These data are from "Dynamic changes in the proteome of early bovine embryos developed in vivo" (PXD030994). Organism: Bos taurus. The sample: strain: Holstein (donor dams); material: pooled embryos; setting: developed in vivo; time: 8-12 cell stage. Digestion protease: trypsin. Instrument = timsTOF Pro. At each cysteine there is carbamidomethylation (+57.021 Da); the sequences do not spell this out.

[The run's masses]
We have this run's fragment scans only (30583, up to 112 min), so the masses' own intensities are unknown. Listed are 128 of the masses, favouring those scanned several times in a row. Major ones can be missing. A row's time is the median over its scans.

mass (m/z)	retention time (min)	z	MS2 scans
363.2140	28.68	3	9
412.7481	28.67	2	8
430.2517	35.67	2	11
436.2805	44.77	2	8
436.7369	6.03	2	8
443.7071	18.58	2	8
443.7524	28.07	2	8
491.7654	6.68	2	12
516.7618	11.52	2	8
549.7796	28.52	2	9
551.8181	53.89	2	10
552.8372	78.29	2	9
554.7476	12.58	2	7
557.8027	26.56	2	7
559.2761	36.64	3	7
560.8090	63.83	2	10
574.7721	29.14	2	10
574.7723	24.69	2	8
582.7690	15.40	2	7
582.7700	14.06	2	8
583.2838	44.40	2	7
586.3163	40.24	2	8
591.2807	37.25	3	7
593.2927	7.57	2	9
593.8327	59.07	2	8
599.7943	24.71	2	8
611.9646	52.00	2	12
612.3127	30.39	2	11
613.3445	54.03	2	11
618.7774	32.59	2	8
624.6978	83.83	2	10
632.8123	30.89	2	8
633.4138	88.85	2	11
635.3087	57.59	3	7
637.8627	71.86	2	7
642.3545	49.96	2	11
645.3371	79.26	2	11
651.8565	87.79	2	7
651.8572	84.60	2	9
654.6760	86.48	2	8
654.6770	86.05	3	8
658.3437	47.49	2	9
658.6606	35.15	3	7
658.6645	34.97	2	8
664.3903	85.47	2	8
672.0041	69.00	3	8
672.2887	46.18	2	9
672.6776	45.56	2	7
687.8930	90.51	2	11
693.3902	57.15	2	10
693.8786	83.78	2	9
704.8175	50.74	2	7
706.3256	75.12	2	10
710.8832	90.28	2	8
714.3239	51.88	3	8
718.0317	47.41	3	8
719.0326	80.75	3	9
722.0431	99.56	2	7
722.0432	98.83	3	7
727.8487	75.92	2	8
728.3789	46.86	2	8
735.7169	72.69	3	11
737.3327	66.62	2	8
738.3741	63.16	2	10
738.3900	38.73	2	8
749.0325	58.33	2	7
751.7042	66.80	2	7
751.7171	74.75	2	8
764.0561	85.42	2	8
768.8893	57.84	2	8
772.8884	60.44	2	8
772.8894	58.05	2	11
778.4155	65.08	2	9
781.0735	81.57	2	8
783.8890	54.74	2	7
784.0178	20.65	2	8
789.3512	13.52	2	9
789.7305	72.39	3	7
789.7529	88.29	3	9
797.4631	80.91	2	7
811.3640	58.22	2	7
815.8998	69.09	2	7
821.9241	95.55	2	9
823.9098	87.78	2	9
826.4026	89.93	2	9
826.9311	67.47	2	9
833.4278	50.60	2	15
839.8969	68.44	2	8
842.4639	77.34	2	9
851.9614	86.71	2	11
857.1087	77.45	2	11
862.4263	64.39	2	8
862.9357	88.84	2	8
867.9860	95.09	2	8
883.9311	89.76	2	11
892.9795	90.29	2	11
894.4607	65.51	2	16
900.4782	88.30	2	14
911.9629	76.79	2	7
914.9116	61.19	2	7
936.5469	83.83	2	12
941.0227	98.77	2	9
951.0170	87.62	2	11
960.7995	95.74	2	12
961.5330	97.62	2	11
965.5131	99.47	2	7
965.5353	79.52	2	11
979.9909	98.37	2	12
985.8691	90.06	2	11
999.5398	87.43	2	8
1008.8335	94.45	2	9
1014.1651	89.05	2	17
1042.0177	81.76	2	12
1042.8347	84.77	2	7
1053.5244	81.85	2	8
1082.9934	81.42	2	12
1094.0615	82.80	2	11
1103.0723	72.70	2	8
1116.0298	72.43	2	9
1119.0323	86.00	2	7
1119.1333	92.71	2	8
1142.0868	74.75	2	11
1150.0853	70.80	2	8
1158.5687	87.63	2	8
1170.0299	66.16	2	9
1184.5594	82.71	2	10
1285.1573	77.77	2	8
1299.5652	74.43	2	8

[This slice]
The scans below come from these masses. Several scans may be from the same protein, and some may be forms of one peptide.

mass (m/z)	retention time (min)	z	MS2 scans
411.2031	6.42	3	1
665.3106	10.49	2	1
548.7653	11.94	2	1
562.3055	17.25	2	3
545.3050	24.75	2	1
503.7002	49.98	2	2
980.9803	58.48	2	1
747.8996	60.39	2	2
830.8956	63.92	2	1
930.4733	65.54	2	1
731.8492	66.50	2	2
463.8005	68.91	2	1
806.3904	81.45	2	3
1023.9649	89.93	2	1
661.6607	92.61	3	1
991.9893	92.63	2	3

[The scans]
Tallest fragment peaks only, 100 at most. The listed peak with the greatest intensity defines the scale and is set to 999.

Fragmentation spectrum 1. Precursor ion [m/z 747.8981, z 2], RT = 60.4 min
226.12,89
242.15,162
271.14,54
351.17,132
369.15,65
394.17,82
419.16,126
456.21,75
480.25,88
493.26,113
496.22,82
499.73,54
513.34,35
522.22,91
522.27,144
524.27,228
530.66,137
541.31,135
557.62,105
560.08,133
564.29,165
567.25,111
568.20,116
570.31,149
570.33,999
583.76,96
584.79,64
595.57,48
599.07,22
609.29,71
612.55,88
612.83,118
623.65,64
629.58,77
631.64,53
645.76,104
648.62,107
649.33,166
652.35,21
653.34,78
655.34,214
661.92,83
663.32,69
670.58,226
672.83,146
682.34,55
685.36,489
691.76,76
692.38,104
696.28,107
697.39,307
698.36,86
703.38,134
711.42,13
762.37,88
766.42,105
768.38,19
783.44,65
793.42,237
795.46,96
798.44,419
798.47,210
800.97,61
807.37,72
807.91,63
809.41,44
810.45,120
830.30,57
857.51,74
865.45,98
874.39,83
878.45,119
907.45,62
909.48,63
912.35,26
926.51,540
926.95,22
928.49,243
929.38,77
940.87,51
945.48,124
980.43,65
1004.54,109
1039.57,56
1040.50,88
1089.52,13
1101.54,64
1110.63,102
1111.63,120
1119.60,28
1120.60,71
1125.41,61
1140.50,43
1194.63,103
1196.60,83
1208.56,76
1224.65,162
Peptide call: NGVNALQLDPALNR (fairly confident, 90%)
Source protein: WD repeat-containing protein 48 (WDR48, Q32PG3)
What each peak is: 570.33 -> y5, 685.36 -> y6, 798.44 -> y7, 926.51 -> y8, 1110.63 -> y10, 1224.65 -> y11, 271.14 -> b3, 810.45 -> b8, 909.48 -> y8-NH3, 793.42 -> b8-NH3, 907.45 -> b9-H2O, 1004.54 -> b10-H2O, 1111.63 -> y10 isotope

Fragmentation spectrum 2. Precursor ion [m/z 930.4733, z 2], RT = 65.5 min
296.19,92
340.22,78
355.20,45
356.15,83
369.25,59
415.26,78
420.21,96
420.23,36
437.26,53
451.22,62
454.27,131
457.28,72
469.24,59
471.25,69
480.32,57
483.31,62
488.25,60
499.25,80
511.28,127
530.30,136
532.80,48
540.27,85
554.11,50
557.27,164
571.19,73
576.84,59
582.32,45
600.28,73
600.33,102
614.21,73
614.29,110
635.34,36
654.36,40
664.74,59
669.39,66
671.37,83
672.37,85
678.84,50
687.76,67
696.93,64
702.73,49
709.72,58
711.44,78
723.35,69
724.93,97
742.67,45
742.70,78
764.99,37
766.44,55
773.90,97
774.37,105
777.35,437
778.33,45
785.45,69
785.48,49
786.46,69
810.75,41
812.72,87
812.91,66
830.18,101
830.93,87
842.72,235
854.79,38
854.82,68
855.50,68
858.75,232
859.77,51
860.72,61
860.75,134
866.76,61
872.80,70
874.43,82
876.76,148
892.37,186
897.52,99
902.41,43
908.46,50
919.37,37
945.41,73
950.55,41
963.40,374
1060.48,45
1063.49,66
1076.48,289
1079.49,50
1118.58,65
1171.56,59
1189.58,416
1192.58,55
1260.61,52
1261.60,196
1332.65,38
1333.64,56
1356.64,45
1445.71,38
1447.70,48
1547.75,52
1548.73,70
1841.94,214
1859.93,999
Peptide call: ISLTGGAALIADYGHDGTK (confident, 99%)
Source protein: Protein arginine methyltransferase NDUFAF7, mitochondrial (NDUFAF7, Q2KHV5)
What each peak is: 420.21 -> y4, 557.27 -> y5, 614.29 -> y6, 777.35 -> y7, 892.37 -> y8, 963.40 -> y9, 1076.48 -> y10, 1189.58 -> y11, 1260.61 -> y12, 1445.71 -> y15, 723.35 -> y15++, 415.26 -> b4, 600.33 -> b7, 671.37 -> b8, 897.52 -> b10, 945.41 -> y9-H2O, 1171.56 -> y11-H2O, 296.19 -> b3-H2O, 454.27 -> b5-H2O, 511.28 -> b6-H2O, 582.32 -> b7-H2O, 766.44 -> b9-H2O, 950.55 -> b11-H2O, 1859.93 -> prec

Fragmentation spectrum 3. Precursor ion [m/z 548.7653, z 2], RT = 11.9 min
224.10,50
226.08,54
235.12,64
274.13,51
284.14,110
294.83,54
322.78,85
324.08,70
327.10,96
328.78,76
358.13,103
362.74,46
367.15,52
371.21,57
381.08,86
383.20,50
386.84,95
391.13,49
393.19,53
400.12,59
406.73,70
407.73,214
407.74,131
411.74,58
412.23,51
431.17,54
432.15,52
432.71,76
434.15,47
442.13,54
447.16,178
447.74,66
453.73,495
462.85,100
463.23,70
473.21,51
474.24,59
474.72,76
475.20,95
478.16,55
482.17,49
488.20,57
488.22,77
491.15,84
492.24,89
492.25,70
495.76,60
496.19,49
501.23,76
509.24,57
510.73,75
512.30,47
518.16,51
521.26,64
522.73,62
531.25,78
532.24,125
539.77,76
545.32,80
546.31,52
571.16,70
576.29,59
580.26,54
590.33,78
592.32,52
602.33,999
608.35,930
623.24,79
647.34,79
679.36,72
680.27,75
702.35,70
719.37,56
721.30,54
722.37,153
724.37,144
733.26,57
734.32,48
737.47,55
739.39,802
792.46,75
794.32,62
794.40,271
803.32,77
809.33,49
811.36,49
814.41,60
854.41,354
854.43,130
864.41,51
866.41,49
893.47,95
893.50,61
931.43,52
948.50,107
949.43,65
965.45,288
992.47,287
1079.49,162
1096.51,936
Peptide call: NQDHGAWLR (confident, 99%)
Source protein: hyaluronoglucosaminidase (CEMIP, A0A3Q1NM28)
What each peak is: 602.33 -> y5, 739.39 -> y6, 854.41 -> y7, 358.13 -> b3, 623.24 -> b6, 809.33 -> b7, 722.37 -> y6-NH3, 965.45 -> y8-NH3, 226.08 -> b2-NH3, 478.16 -> b4-NH3, 1096.51 -> prec, 371.21 -> internal-AWL
Probable second peptide in the scan: DSVADPHNLK (2+, m/z 548.27): 608.35 -> y5, 794.40 -> y7, 893.47 -> y8, 949.43 -> b9

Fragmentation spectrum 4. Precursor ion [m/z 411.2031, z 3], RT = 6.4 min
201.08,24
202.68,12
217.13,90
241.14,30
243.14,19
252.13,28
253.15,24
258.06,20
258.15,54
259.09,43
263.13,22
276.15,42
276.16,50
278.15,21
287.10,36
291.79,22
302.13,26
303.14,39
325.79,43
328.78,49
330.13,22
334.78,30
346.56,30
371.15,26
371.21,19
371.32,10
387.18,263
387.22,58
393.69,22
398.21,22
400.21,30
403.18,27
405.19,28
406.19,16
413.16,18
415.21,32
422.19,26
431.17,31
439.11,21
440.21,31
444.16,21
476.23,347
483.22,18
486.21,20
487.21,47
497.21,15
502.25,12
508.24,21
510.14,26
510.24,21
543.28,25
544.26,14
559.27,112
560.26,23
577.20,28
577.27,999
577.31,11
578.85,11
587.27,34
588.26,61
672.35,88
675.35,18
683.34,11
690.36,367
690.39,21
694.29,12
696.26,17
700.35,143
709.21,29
Peptide call: no confident match

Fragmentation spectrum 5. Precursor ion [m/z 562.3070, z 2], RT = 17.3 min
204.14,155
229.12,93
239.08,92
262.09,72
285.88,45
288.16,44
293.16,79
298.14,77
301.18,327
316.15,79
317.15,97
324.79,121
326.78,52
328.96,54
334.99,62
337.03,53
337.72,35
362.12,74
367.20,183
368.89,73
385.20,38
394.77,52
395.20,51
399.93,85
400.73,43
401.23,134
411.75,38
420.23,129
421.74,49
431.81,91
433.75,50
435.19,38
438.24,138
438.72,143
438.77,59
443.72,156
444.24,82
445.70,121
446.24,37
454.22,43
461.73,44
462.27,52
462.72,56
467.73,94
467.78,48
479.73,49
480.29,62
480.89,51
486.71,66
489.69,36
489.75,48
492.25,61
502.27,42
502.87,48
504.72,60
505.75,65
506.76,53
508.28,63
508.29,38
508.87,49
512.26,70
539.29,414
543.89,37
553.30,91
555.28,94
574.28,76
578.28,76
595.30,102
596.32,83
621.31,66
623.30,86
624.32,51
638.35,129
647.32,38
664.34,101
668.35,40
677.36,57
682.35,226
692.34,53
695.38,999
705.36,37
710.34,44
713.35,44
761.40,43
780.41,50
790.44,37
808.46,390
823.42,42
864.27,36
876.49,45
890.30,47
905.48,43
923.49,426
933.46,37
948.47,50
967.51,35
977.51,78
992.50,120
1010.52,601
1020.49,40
Peptide call: ISDLGVTHPGK (confident, 99%)
Source protein: hyaluronoglucosaminidase (CEMIP, A0A3Q1NM28)
What each peak is: 204.14 -> y2, 301.18 -> y3, 438.24 -> y4, 539.29 -> y5, 638.35 -> y6, 695.38 -> y7, 808.46 -> y8, 923.49 -> y9, 1010.52 -> y10, 316.15 -> b3, 823.42 -> b8, 977.51 -> b10, 420.23 -> y4-H2O, 677.36 -> y7-H2O, 790.44 -> y8-H2O, 905.48 -> y9-H2O, 992.50 -> y10-H2O, 298.14 -> b3-H2O, 668.35 -> b7-H2O, 553.30 -> prec-H2O++, 229.12 -> internal-DL, 385.20 -> internal-DLGV, 395.20 -> internal-GVTH

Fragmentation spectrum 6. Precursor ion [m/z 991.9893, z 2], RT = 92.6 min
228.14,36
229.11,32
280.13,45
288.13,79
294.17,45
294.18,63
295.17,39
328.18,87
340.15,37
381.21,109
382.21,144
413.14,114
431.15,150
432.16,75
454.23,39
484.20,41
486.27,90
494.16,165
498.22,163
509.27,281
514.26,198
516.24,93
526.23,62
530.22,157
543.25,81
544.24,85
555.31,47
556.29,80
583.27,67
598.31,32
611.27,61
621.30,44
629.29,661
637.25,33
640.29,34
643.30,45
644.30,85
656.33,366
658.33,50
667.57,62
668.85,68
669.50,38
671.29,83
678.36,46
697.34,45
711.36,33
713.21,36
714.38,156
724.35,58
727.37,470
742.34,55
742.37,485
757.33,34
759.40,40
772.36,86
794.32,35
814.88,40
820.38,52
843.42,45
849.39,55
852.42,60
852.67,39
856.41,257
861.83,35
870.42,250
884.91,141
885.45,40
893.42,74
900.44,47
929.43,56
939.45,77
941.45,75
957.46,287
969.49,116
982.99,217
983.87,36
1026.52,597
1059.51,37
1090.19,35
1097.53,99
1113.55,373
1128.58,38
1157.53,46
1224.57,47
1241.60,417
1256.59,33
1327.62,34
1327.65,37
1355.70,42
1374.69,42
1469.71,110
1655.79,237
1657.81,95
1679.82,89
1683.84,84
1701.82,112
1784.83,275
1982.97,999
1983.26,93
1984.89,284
Peptide call: VVEWDIQSGLEAFQSFK (confident, 99%)
Source protein: CD58 molecule (CD58, A0AAA9S547)
What each peak is: 294.18 -> y2, 381.21 -> y3, 509.27 -> y4, 656.33 -> y5, 727.37 -> y6, 856.41 -> y7, 969.49 -> y8, 1026.52 -> y9, 1113.55 -> y10, 1241.60 -> y11, 621.30 -> y11++, 1469.71 -> y13, 1655.79 -> y14, 1784.83 -> y15, 328.18 -> b3, 514.26 -> b4, 629.29 -> b5, 742.37 -> b6, 870.42 -> b7, 957.46 -> b8, 1256.59 -> b11, 1327.65 -> b12, 1224.57 -> y11-NH3, 668.85 -> y12-H2O++, 611.27 -> b5-H2O, 724.35 -> b6-H2O, 852.42 -> b7-H2O, 939.45 -> b8-H2O, 486.27 -> a4, 714.38 -> a6, 982.99 -> prec-H2O++, 1982.97 -> prec, 229.11 -> internal-VE, 530.22 -> internal-VEWD, 543.25 -> internal-WDIQ, 544.24 -> internal-EWDI

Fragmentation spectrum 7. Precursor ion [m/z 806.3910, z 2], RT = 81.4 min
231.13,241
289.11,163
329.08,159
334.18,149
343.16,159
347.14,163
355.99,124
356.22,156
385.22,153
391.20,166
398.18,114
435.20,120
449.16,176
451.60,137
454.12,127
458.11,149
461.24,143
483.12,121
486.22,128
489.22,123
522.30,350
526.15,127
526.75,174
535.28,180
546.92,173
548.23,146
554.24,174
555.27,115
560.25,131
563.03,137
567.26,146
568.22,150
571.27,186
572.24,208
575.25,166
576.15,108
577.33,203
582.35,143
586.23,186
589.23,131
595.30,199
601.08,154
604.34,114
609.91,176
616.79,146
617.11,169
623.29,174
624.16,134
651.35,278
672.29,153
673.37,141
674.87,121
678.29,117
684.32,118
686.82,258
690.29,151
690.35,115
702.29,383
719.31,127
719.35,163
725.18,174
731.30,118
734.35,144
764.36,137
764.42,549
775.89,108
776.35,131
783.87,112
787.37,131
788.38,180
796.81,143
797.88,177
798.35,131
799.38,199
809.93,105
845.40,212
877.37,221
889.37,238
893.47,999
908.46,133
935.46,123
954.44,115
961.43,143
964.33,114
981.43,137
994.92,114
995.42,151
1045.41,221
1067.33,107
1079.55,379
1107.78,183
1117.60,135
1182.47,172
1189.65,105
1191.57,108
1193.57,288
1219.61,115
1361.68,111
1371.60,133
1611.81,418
Peptide call: AAFENWELEVTFR (fairly confident, 90%)
Source protein: Lectin, mannose binding 1 (LMAN1, F1ME46)
What each peak is: 522.30 -> y4, 651.35 -> y5, 764.42 -> y6, 893.47 -> y7, 1079.55 -> y8, 1193.57 -> y9, 719.31 -> b6, 961.43 -> b8, 702.29 -> b6-NH3, 797.88 -> prec-NH3++

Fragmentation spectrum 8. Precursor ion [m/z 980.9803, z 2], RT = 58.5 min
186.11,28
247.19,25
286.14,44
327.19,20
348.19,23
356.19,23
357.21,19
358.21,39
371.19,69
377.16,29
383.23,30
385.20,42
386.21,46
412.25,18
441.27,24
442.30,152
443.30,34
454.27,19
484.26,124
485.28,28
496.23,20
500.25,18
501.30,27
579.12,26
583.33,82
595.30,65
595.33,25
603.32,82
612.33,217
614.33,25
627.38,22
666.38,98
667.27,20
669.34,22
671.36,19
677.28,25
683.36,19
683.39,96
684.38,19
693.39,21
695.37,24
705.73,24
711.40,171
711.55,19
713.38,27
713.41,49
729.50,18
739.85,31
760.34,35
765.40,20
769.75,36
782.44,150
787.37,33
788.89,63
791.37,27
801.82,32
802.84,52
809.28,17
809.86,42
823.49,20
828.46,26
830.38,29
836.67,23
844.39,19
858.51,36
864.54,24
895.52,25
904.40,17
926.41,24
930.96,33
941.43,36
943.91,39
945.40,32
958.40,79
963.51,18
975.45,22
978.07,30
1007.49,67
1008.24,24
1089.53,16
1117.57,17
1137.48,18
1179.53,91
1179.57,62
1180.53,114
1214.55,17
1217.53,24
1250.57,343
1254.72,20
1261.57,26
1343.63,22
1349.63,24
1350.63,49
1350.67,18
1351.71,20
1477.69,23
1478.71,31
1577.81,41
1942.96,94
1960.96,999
Peptide call: LGDVVQVAGDYNQCPVVK (confident, 99%)
Source protein: GH3 domain containing (GHDC, F1MRP0)
What each peak is: 442.30 -> y4, 1007.49 -> y8, 1179.53 -> y10, 1250.57 -> y11, 1349.63 -> y12, 1477.69 -> y13, 788.89 -> y14++, 286.14 -> b3, 385.20 -> b4, 612.33 -> b6, 711.40 -> b7, 782.44 -> b8, 1117.57 -> b11, 595.30 -> b6-NH3, 693.39 -> b7-H2O, 765.40 -> b8-NH3, 1214.55 -> b12-NH3, 357.21 -> a4, 1960.96 -> prec, 356.19 -> internal-QVAG, 371.19 -> internal-GDVV, 1180.53 -> y10 isotope

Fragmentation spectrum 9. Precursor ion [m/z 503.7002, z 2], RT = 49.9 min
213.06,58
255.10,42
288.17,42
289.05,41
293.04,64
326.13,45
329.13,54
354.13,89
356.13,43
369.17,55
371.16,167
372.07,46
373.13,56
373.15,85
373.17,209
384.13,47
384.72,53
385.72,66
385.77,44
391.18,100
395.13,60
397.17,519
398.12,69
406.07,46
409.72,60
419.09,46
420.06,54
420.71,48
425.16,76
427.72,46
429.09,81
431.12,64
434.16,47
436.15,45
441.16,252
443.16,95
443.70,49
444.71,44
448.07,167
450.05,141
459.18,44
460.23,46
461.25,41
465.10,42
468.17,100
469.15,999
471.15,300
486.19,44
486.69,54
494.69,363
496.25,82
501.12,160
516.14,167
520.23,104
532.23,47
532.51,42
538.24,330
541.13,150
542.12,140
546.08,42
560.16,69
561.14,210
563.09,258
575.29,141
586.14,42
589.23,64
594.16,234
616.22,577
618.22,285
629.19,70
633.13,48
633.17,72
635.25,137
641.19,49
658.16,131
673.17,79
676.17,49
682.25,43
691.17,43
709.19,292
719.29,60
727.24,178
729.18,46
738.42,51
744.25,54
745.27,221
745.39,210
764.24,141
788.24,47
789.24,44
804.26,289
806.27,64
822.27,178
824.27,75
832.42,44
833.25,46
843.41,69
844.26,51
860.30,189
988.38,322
Peptide call: NEEGGEEDK (fairly confident, 95%)
Source protein: Melanoma inhibitory activity protein 2 (Q0II72)
What each peak is: 391.18 -> y3, 520.23 -> y4, 373.13 -> b3, 616.22 -> b6, 745.27 -> b7, 860.30 -> b8, 373.17 -> y3-H2O, 373.15 -> y7-H2O++, 727.24 -> b7-H2O, 494.69 -> prec-H2O++

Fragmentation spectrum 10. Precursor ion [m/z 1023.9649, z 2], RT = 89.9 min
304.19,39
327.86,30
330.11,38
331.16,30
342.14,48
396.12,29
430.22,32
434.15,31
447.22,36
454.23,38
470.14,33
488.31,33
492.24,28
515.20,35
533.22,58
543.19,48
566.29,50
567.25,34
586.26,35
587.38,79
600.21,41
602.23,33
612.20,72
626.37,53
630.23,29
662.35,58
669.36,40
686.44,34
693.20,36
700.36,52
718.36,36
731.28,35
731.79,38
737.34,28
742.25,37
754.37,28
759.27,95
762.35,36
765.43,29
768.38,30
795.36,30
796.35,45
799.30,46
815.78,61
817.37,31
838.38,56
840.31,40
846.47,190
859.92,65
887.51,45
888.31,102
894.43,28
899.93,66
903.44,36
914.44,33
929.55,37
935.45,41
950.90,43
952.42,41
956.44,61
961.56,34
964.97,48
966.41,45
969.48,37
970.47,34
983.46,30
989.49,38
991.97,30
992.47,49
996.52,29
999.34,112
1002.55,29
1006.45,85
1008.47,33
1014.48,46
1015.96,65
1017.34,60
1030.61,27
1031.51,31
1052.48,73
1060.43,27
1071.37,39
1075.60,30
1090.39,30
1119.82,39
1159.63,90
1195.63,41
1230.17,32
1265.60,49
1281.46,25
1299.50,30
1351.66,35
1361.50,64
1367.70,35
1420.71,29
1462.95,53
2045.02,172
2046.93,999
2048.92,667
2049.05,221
Peptide call: TM[+15.9949]M[+15.9949]FSEEEALCVVDLLK (confident, 99%)
Source protein: Kinectin 1 (KTN1, A0AAA9SFW6)
What each peak is: 488.31 -> y4, 587.38 -> y5, 686.44 -> y6, 846.47 -> y7, 1030.61 -> y9, 1159.63 -> y10, 899.93 -> y15++, 396.12 -> b3, 543.19 -> b4, 630.23 -> b5, 759.27 -> b6, 888.31 -> b7, 1017.34 -> b8, 1361.50 -> b11, 700.36 -> y12-H2O++, 612.20 -> b5-H2O, 999.34 -> b8-H2O, 602.23 -> a5, 991.97 -> prec-CH4SO++, 2046.93 -> prec, 992.47 -> prec-CH4SO++ isotope

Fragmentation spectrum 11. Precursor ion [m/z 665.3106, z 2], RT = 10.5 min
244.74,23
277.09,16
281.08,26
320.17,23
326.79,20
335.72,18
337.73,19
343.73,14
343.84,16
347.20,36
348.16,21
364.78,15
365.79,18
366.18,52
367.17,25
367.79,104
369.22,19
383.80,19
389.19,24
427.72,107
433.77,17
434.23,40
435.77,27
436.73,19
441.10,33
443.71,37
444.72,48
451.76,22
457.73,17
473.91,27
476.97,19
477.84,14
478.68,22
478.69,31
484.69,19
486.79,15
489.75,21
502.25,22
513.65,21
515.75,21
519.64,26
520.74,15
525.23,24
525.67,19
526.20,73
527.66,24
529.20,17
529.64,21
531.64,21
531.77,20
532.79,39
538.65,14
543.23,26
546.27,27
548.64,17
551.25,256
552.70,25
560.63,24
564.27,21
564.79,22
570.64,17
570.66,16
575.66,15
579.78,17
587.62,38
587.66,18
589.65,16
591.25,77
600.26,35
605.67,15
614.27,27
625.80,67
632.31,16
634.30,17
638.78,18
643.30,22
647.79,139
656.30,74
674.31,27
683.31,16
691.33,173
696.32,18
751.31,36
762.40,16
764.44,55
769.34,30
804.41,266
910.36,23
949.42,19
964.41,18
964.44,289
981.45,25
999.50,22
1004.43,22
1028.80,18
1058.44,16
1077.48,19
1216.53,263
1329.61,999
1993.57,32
Peptide call: LDHCLQETSAR (confident, 99%)
Source protein: GH3 domain containing (GHDC, F1MRP0)
What each peak is: 434.23 -> y4, 691.33 -> y6, 804.41 -> y7, 964.44 -> y8, 551.25 -> y9++, 1216.53 -> y10, 366.18 -> b3, 526.20 -> b4, 674.31 -> y6-NH3, 600.26 -> y10-NH3++, 348.16 -> b3-H2O, 656.30 -> prec-H2O++, 1329.61 -> prec

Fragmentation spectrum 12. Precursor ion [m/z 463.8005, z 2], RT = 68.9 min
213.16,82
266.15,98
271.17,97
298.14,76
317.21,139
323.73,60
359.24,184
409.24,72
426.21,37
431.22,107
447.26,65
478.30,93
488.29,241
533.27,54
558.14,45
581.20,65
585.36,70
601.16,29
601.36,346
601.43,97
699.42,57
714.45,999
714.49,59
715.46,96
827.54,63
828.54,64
Peptide call: VLLLEALR (confident, 99%)
Source protein: GH3 domain containing (GHDC, F1MRP0)
What each peak is: 359.24 -> y3, 488.29 -> y4, 601.36 -> y5, 714.45 -> y6, 827.54 -> y7, 213.16 -> b2, 271.17 -> y2-NH3, 828.54 -> y7 isotope

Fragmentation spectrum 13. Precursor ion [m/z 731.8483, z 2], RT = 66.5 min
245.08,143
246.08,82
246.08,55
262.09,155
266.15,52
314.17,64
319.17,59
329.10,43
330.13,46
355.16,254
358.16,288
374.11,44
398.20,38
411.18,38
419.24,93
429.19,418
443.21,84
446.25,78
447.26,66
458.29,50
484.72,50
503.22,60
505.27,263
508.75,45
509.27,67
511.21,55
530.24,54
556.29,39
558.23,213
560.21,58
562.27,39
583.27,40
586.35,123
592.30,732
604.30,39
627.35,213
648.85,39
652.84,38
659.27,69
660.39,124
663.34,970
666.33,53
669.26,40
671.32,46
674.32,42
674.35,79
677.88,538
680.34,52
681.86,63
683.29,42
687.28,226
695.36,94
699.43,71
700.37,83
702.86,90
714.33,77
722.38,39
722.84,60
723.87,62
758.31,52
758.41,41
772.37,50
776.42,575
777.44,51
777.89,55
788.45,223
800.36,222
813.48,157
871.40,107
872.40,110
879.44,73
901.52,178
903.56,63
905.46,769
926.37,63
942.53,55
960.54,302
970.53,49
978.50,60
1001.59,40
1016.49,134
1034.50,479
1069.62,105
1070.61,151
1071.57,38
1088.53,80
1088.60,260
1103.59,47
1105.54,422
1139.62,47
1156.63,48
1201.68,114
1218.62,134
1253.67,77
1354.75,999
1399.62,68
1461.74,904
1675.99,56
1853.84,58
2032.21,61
Peptide call: DELAEELASSVSGR (confident, 99%)
Source protein: Myosin-11 (MYH11, A0A3Q1LWN6)
What each peak is: 319.17 -> y3, 505.27 -> y5, 592.30 -> y6, 663.34 -> y7, 776.42 -> y8, 905.46 -> y9, 1034.50 -> y10, 1105.54 -> y11, 1218.62 -> y12, 245.08 -> b2, 358.16 -> b3, 429.19 -> b4, 558.23 -> b5, 687.28 -> b6, 800.36 -> b7, 871.40 -> b8, 758.41 -> y8-H2O, 1016.49 -> y10-H2O, 508.75 -> y10-H2O++, 411.18 -> b4-H2O, 530.24 -> a5, 772.37 -> a7, 722.84 -> prec-H2O++, 314.17 -> internal-ELA, 330.13 -> internal-AEE, 443.21 -> internal-ELAE, 872.40 -> b8 isotope

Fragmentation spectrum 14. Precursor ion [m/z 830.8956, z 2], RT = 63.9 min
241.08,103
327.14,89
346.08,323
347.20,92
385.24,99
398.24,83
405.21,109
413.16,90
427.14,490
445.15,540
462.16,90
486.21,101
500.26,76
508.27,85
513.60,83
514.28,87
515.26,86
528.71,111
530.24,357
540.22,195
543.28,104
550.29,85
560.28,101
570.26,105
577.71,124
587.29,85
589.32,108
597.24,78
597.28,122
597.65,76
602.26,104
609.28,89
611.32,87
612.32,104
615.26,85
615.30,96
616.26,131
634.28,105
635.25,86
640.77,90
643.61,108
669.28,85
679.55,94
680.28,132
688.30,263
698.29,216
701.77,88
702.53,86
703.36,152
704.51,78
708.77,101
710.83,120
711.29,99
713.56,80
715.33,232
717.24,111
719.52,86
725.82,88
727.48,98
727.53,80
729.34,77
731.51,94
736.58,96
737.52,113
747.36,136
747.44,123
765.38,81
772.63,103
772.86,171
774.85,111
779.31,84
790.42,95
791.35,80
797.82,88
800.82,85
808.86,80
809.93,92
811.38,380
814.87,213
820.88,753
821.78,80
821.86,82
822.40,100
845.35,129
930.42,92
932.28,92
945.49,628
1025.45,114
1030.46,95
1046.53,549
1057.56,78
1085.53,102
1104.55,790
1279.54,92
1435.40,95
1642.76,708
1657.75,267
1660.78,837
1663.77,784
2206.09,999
Peptide call: VDDDLGTIENLEEAK (fairly confident, 90%)
Source protein: Myosin-10 (MYH10, Q27991)
What each peak is: 347.20 -> y3, 589.32 -> y5, 703.36 -> y6, 945.49 -> y8, 1046.53 -> y9, 445.15 -> b4, 615.26 -> b6, 515.26 -> y9-NH3++, 1085.53 -> y10-H2O, 543.28 -> y10-H2O++, 715.33 -> y13-NH3++, 772.86 -> y14-NH3++, 427.14 -> b4-H2O, 540.22 -> b5-H2O, 597.24 -> b6-H2O, 698.29 -> b7-H2O, 811.38 -> b8-H2O, 1660.78 -> prec

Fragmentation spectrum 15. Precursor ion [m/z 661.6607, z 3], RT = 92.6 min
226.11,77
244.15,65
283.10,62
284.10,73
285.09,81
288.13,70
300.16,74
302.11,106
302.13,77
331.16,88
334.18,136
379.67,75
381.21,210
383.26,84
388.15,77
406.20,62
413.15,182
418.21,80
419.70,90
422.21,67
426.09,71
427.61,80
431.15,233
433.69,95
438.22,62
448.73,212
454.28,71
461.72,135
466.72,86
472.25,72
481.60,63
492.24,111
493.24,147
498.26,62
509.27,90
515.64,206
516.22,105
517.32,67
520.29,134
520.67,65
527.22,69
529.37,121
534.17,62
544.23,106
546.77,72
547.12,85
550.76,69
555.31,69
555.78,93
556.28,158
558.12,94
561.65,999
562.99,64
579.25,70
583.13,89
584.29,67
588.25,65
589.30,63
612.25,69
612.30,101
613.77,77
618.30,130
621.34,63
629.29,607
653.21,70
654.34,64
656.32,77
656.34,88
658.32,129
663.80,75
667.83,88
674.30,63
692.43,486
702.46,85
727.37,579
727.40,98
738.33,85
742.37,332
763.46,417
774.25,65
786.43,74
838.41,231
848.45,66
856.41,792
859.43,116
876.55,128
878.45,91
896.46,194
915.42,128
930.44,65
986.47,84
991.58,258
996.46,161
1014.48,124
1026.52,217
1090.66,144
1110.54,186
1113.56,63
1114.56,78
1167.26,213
The same neutral mass as scan 6, in a different charge state and at about the same time. The peaks in common include that scan's b6, y3, y4, y5, y6, y7, y9 and y10.
Peptide call: VVEWDIQSGLEAFQSFK (confident, 99%)
Source protein: CD58 molecule (CD58, A0AAA9S547)
What each peak is: 381.21 -> y3, 509.27 -> y4, 656.34 -> y5, 727.37 -> y6, 856.41 -> y7, 1026.52 -> y9, 1113.56 -> y10, 629.29 -> b5, 742.37 -> b6, 1014.48 -> b9, 492.24 -> y4-NH3, 838.41 -> y7-H2O, 419.70 -> y7-H2O++, 612.30 -> y11-H2O++, 996.46 -> b9-H2O, 1110.54 -> b10-NH3

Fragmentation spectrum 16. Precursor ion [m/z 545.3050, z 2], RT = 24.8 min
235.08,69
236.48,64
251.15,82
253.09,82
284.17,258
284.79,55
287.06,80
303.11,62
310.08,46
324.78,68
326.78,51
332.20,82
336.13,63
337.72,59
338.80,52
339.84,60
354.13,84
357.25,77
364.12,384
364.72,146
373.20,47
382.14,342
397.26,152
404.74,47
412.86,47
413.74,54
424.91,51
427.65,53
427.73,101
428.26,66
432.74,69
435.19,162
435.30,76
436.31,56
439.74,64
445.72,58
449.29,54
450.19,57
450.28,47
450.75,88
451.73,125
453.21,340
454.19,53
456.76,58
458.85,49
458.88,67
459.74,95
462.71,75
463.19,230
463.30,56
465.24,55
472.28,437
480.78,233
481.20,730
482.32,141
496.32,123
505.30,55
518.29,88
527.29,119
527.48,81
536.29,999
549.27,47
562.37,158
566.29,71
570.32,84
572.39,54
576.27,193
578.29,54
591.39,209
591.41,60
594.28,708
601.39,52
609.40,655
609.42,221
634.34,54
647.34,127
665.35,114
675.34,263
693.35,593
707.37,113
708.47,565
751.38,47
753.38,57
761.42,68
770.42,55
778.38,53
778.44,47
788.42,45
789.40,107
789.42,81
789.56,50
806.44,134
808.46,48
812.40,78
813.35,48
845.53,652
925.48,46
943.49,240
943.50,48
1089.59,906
Peptide call: EDHVLVLHK (confident, 99%)
Source protein: Protein disulfide-isomerase (P4HB, P05307)
What each peak is: 284.17 -> y2, 397.26 -> y3, 496.32 -> y4, 609.40 -> y5, 708.47 -> y6, 845.53 -> y7, 480.78 -> y8++, 382.14 -> b3, 481.20 -> b4, 594.28 -> b5, 693.35 -> b6, 806.44 -> b7, 943.50 -> b8, 364.12 -> b3-H2O, 463.19 -> b4-H2O, 576.27 -> b5-H2O, 675.34 -> b6-H2O, 788.42 -> b7-H2O, 925.48 -> b8-H2O, 354.13 -> a3, 453.21 -> a4, 566.29 -> a5, 778.44 -> a7, 536.29 -> prec-H2O++, 1089.59 -> prec, 251.15 -> internal-LH, 253.09 -> internal-DH, 463.30 -> internal-LVLH, 465.24 -> internal-DHVL

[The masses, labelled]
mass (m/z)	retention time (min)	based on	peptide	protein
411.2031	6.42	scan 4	not assigned	-
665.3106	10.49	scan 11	LDHCLQETSAR	GHDC
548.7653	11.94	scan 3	NQDHGAWLR	CEMIP
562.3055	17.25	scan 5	ISDLGVTHPGK	CEMIP
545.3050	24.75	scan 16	EDHVLVLHK	P4HB
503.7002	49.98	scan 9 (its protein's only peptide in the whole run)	NEEGGEEDK	Melanoma inhibitory activity protein 2 (Q0II72) (rests on one peptide)
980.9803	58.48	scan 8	LGDVVQVAGDYNQCPVVK	GHDC
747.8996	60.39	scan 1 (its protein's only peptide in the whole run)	NGVNALQLDPALNR	WDR48 (rests on one peptide)
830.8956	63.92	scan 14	VDDDLGTIENLEEAK	MYH10
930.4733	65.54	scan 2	ISLTGGAALIADYGHDGTK	NDUFAF7
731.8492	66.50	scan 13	DELAEELASSVSGR	MYH11
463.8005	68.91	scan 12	VLLLEALR	GHDC
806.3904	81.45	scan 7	AAFENWELEVTFR	LMAN1
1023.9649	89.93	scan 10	TM[+15.9949]M[+15.9949]FSEEEALCVVDLLK	KTN1
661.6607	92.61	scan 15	VVEWDIQSGLEAFQSFK	CD58
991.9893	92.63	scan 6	VVEWDIQSGLEAFQSFK	CD58

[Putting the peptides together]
- Scans 3 and 5: 2 peptides of hyaluronoglucosaminidase (CEMIP, A0A3Q1NM28). These scans cover residues 413-423 and 859-867 of its 1431 residues.
- Scans 8, 11 and 12: 3 peptides of GH3 domain containing (GHDC, F1MRP0). These scans cover residues 183-190, 363-380 and 463-473 of its 534 residues.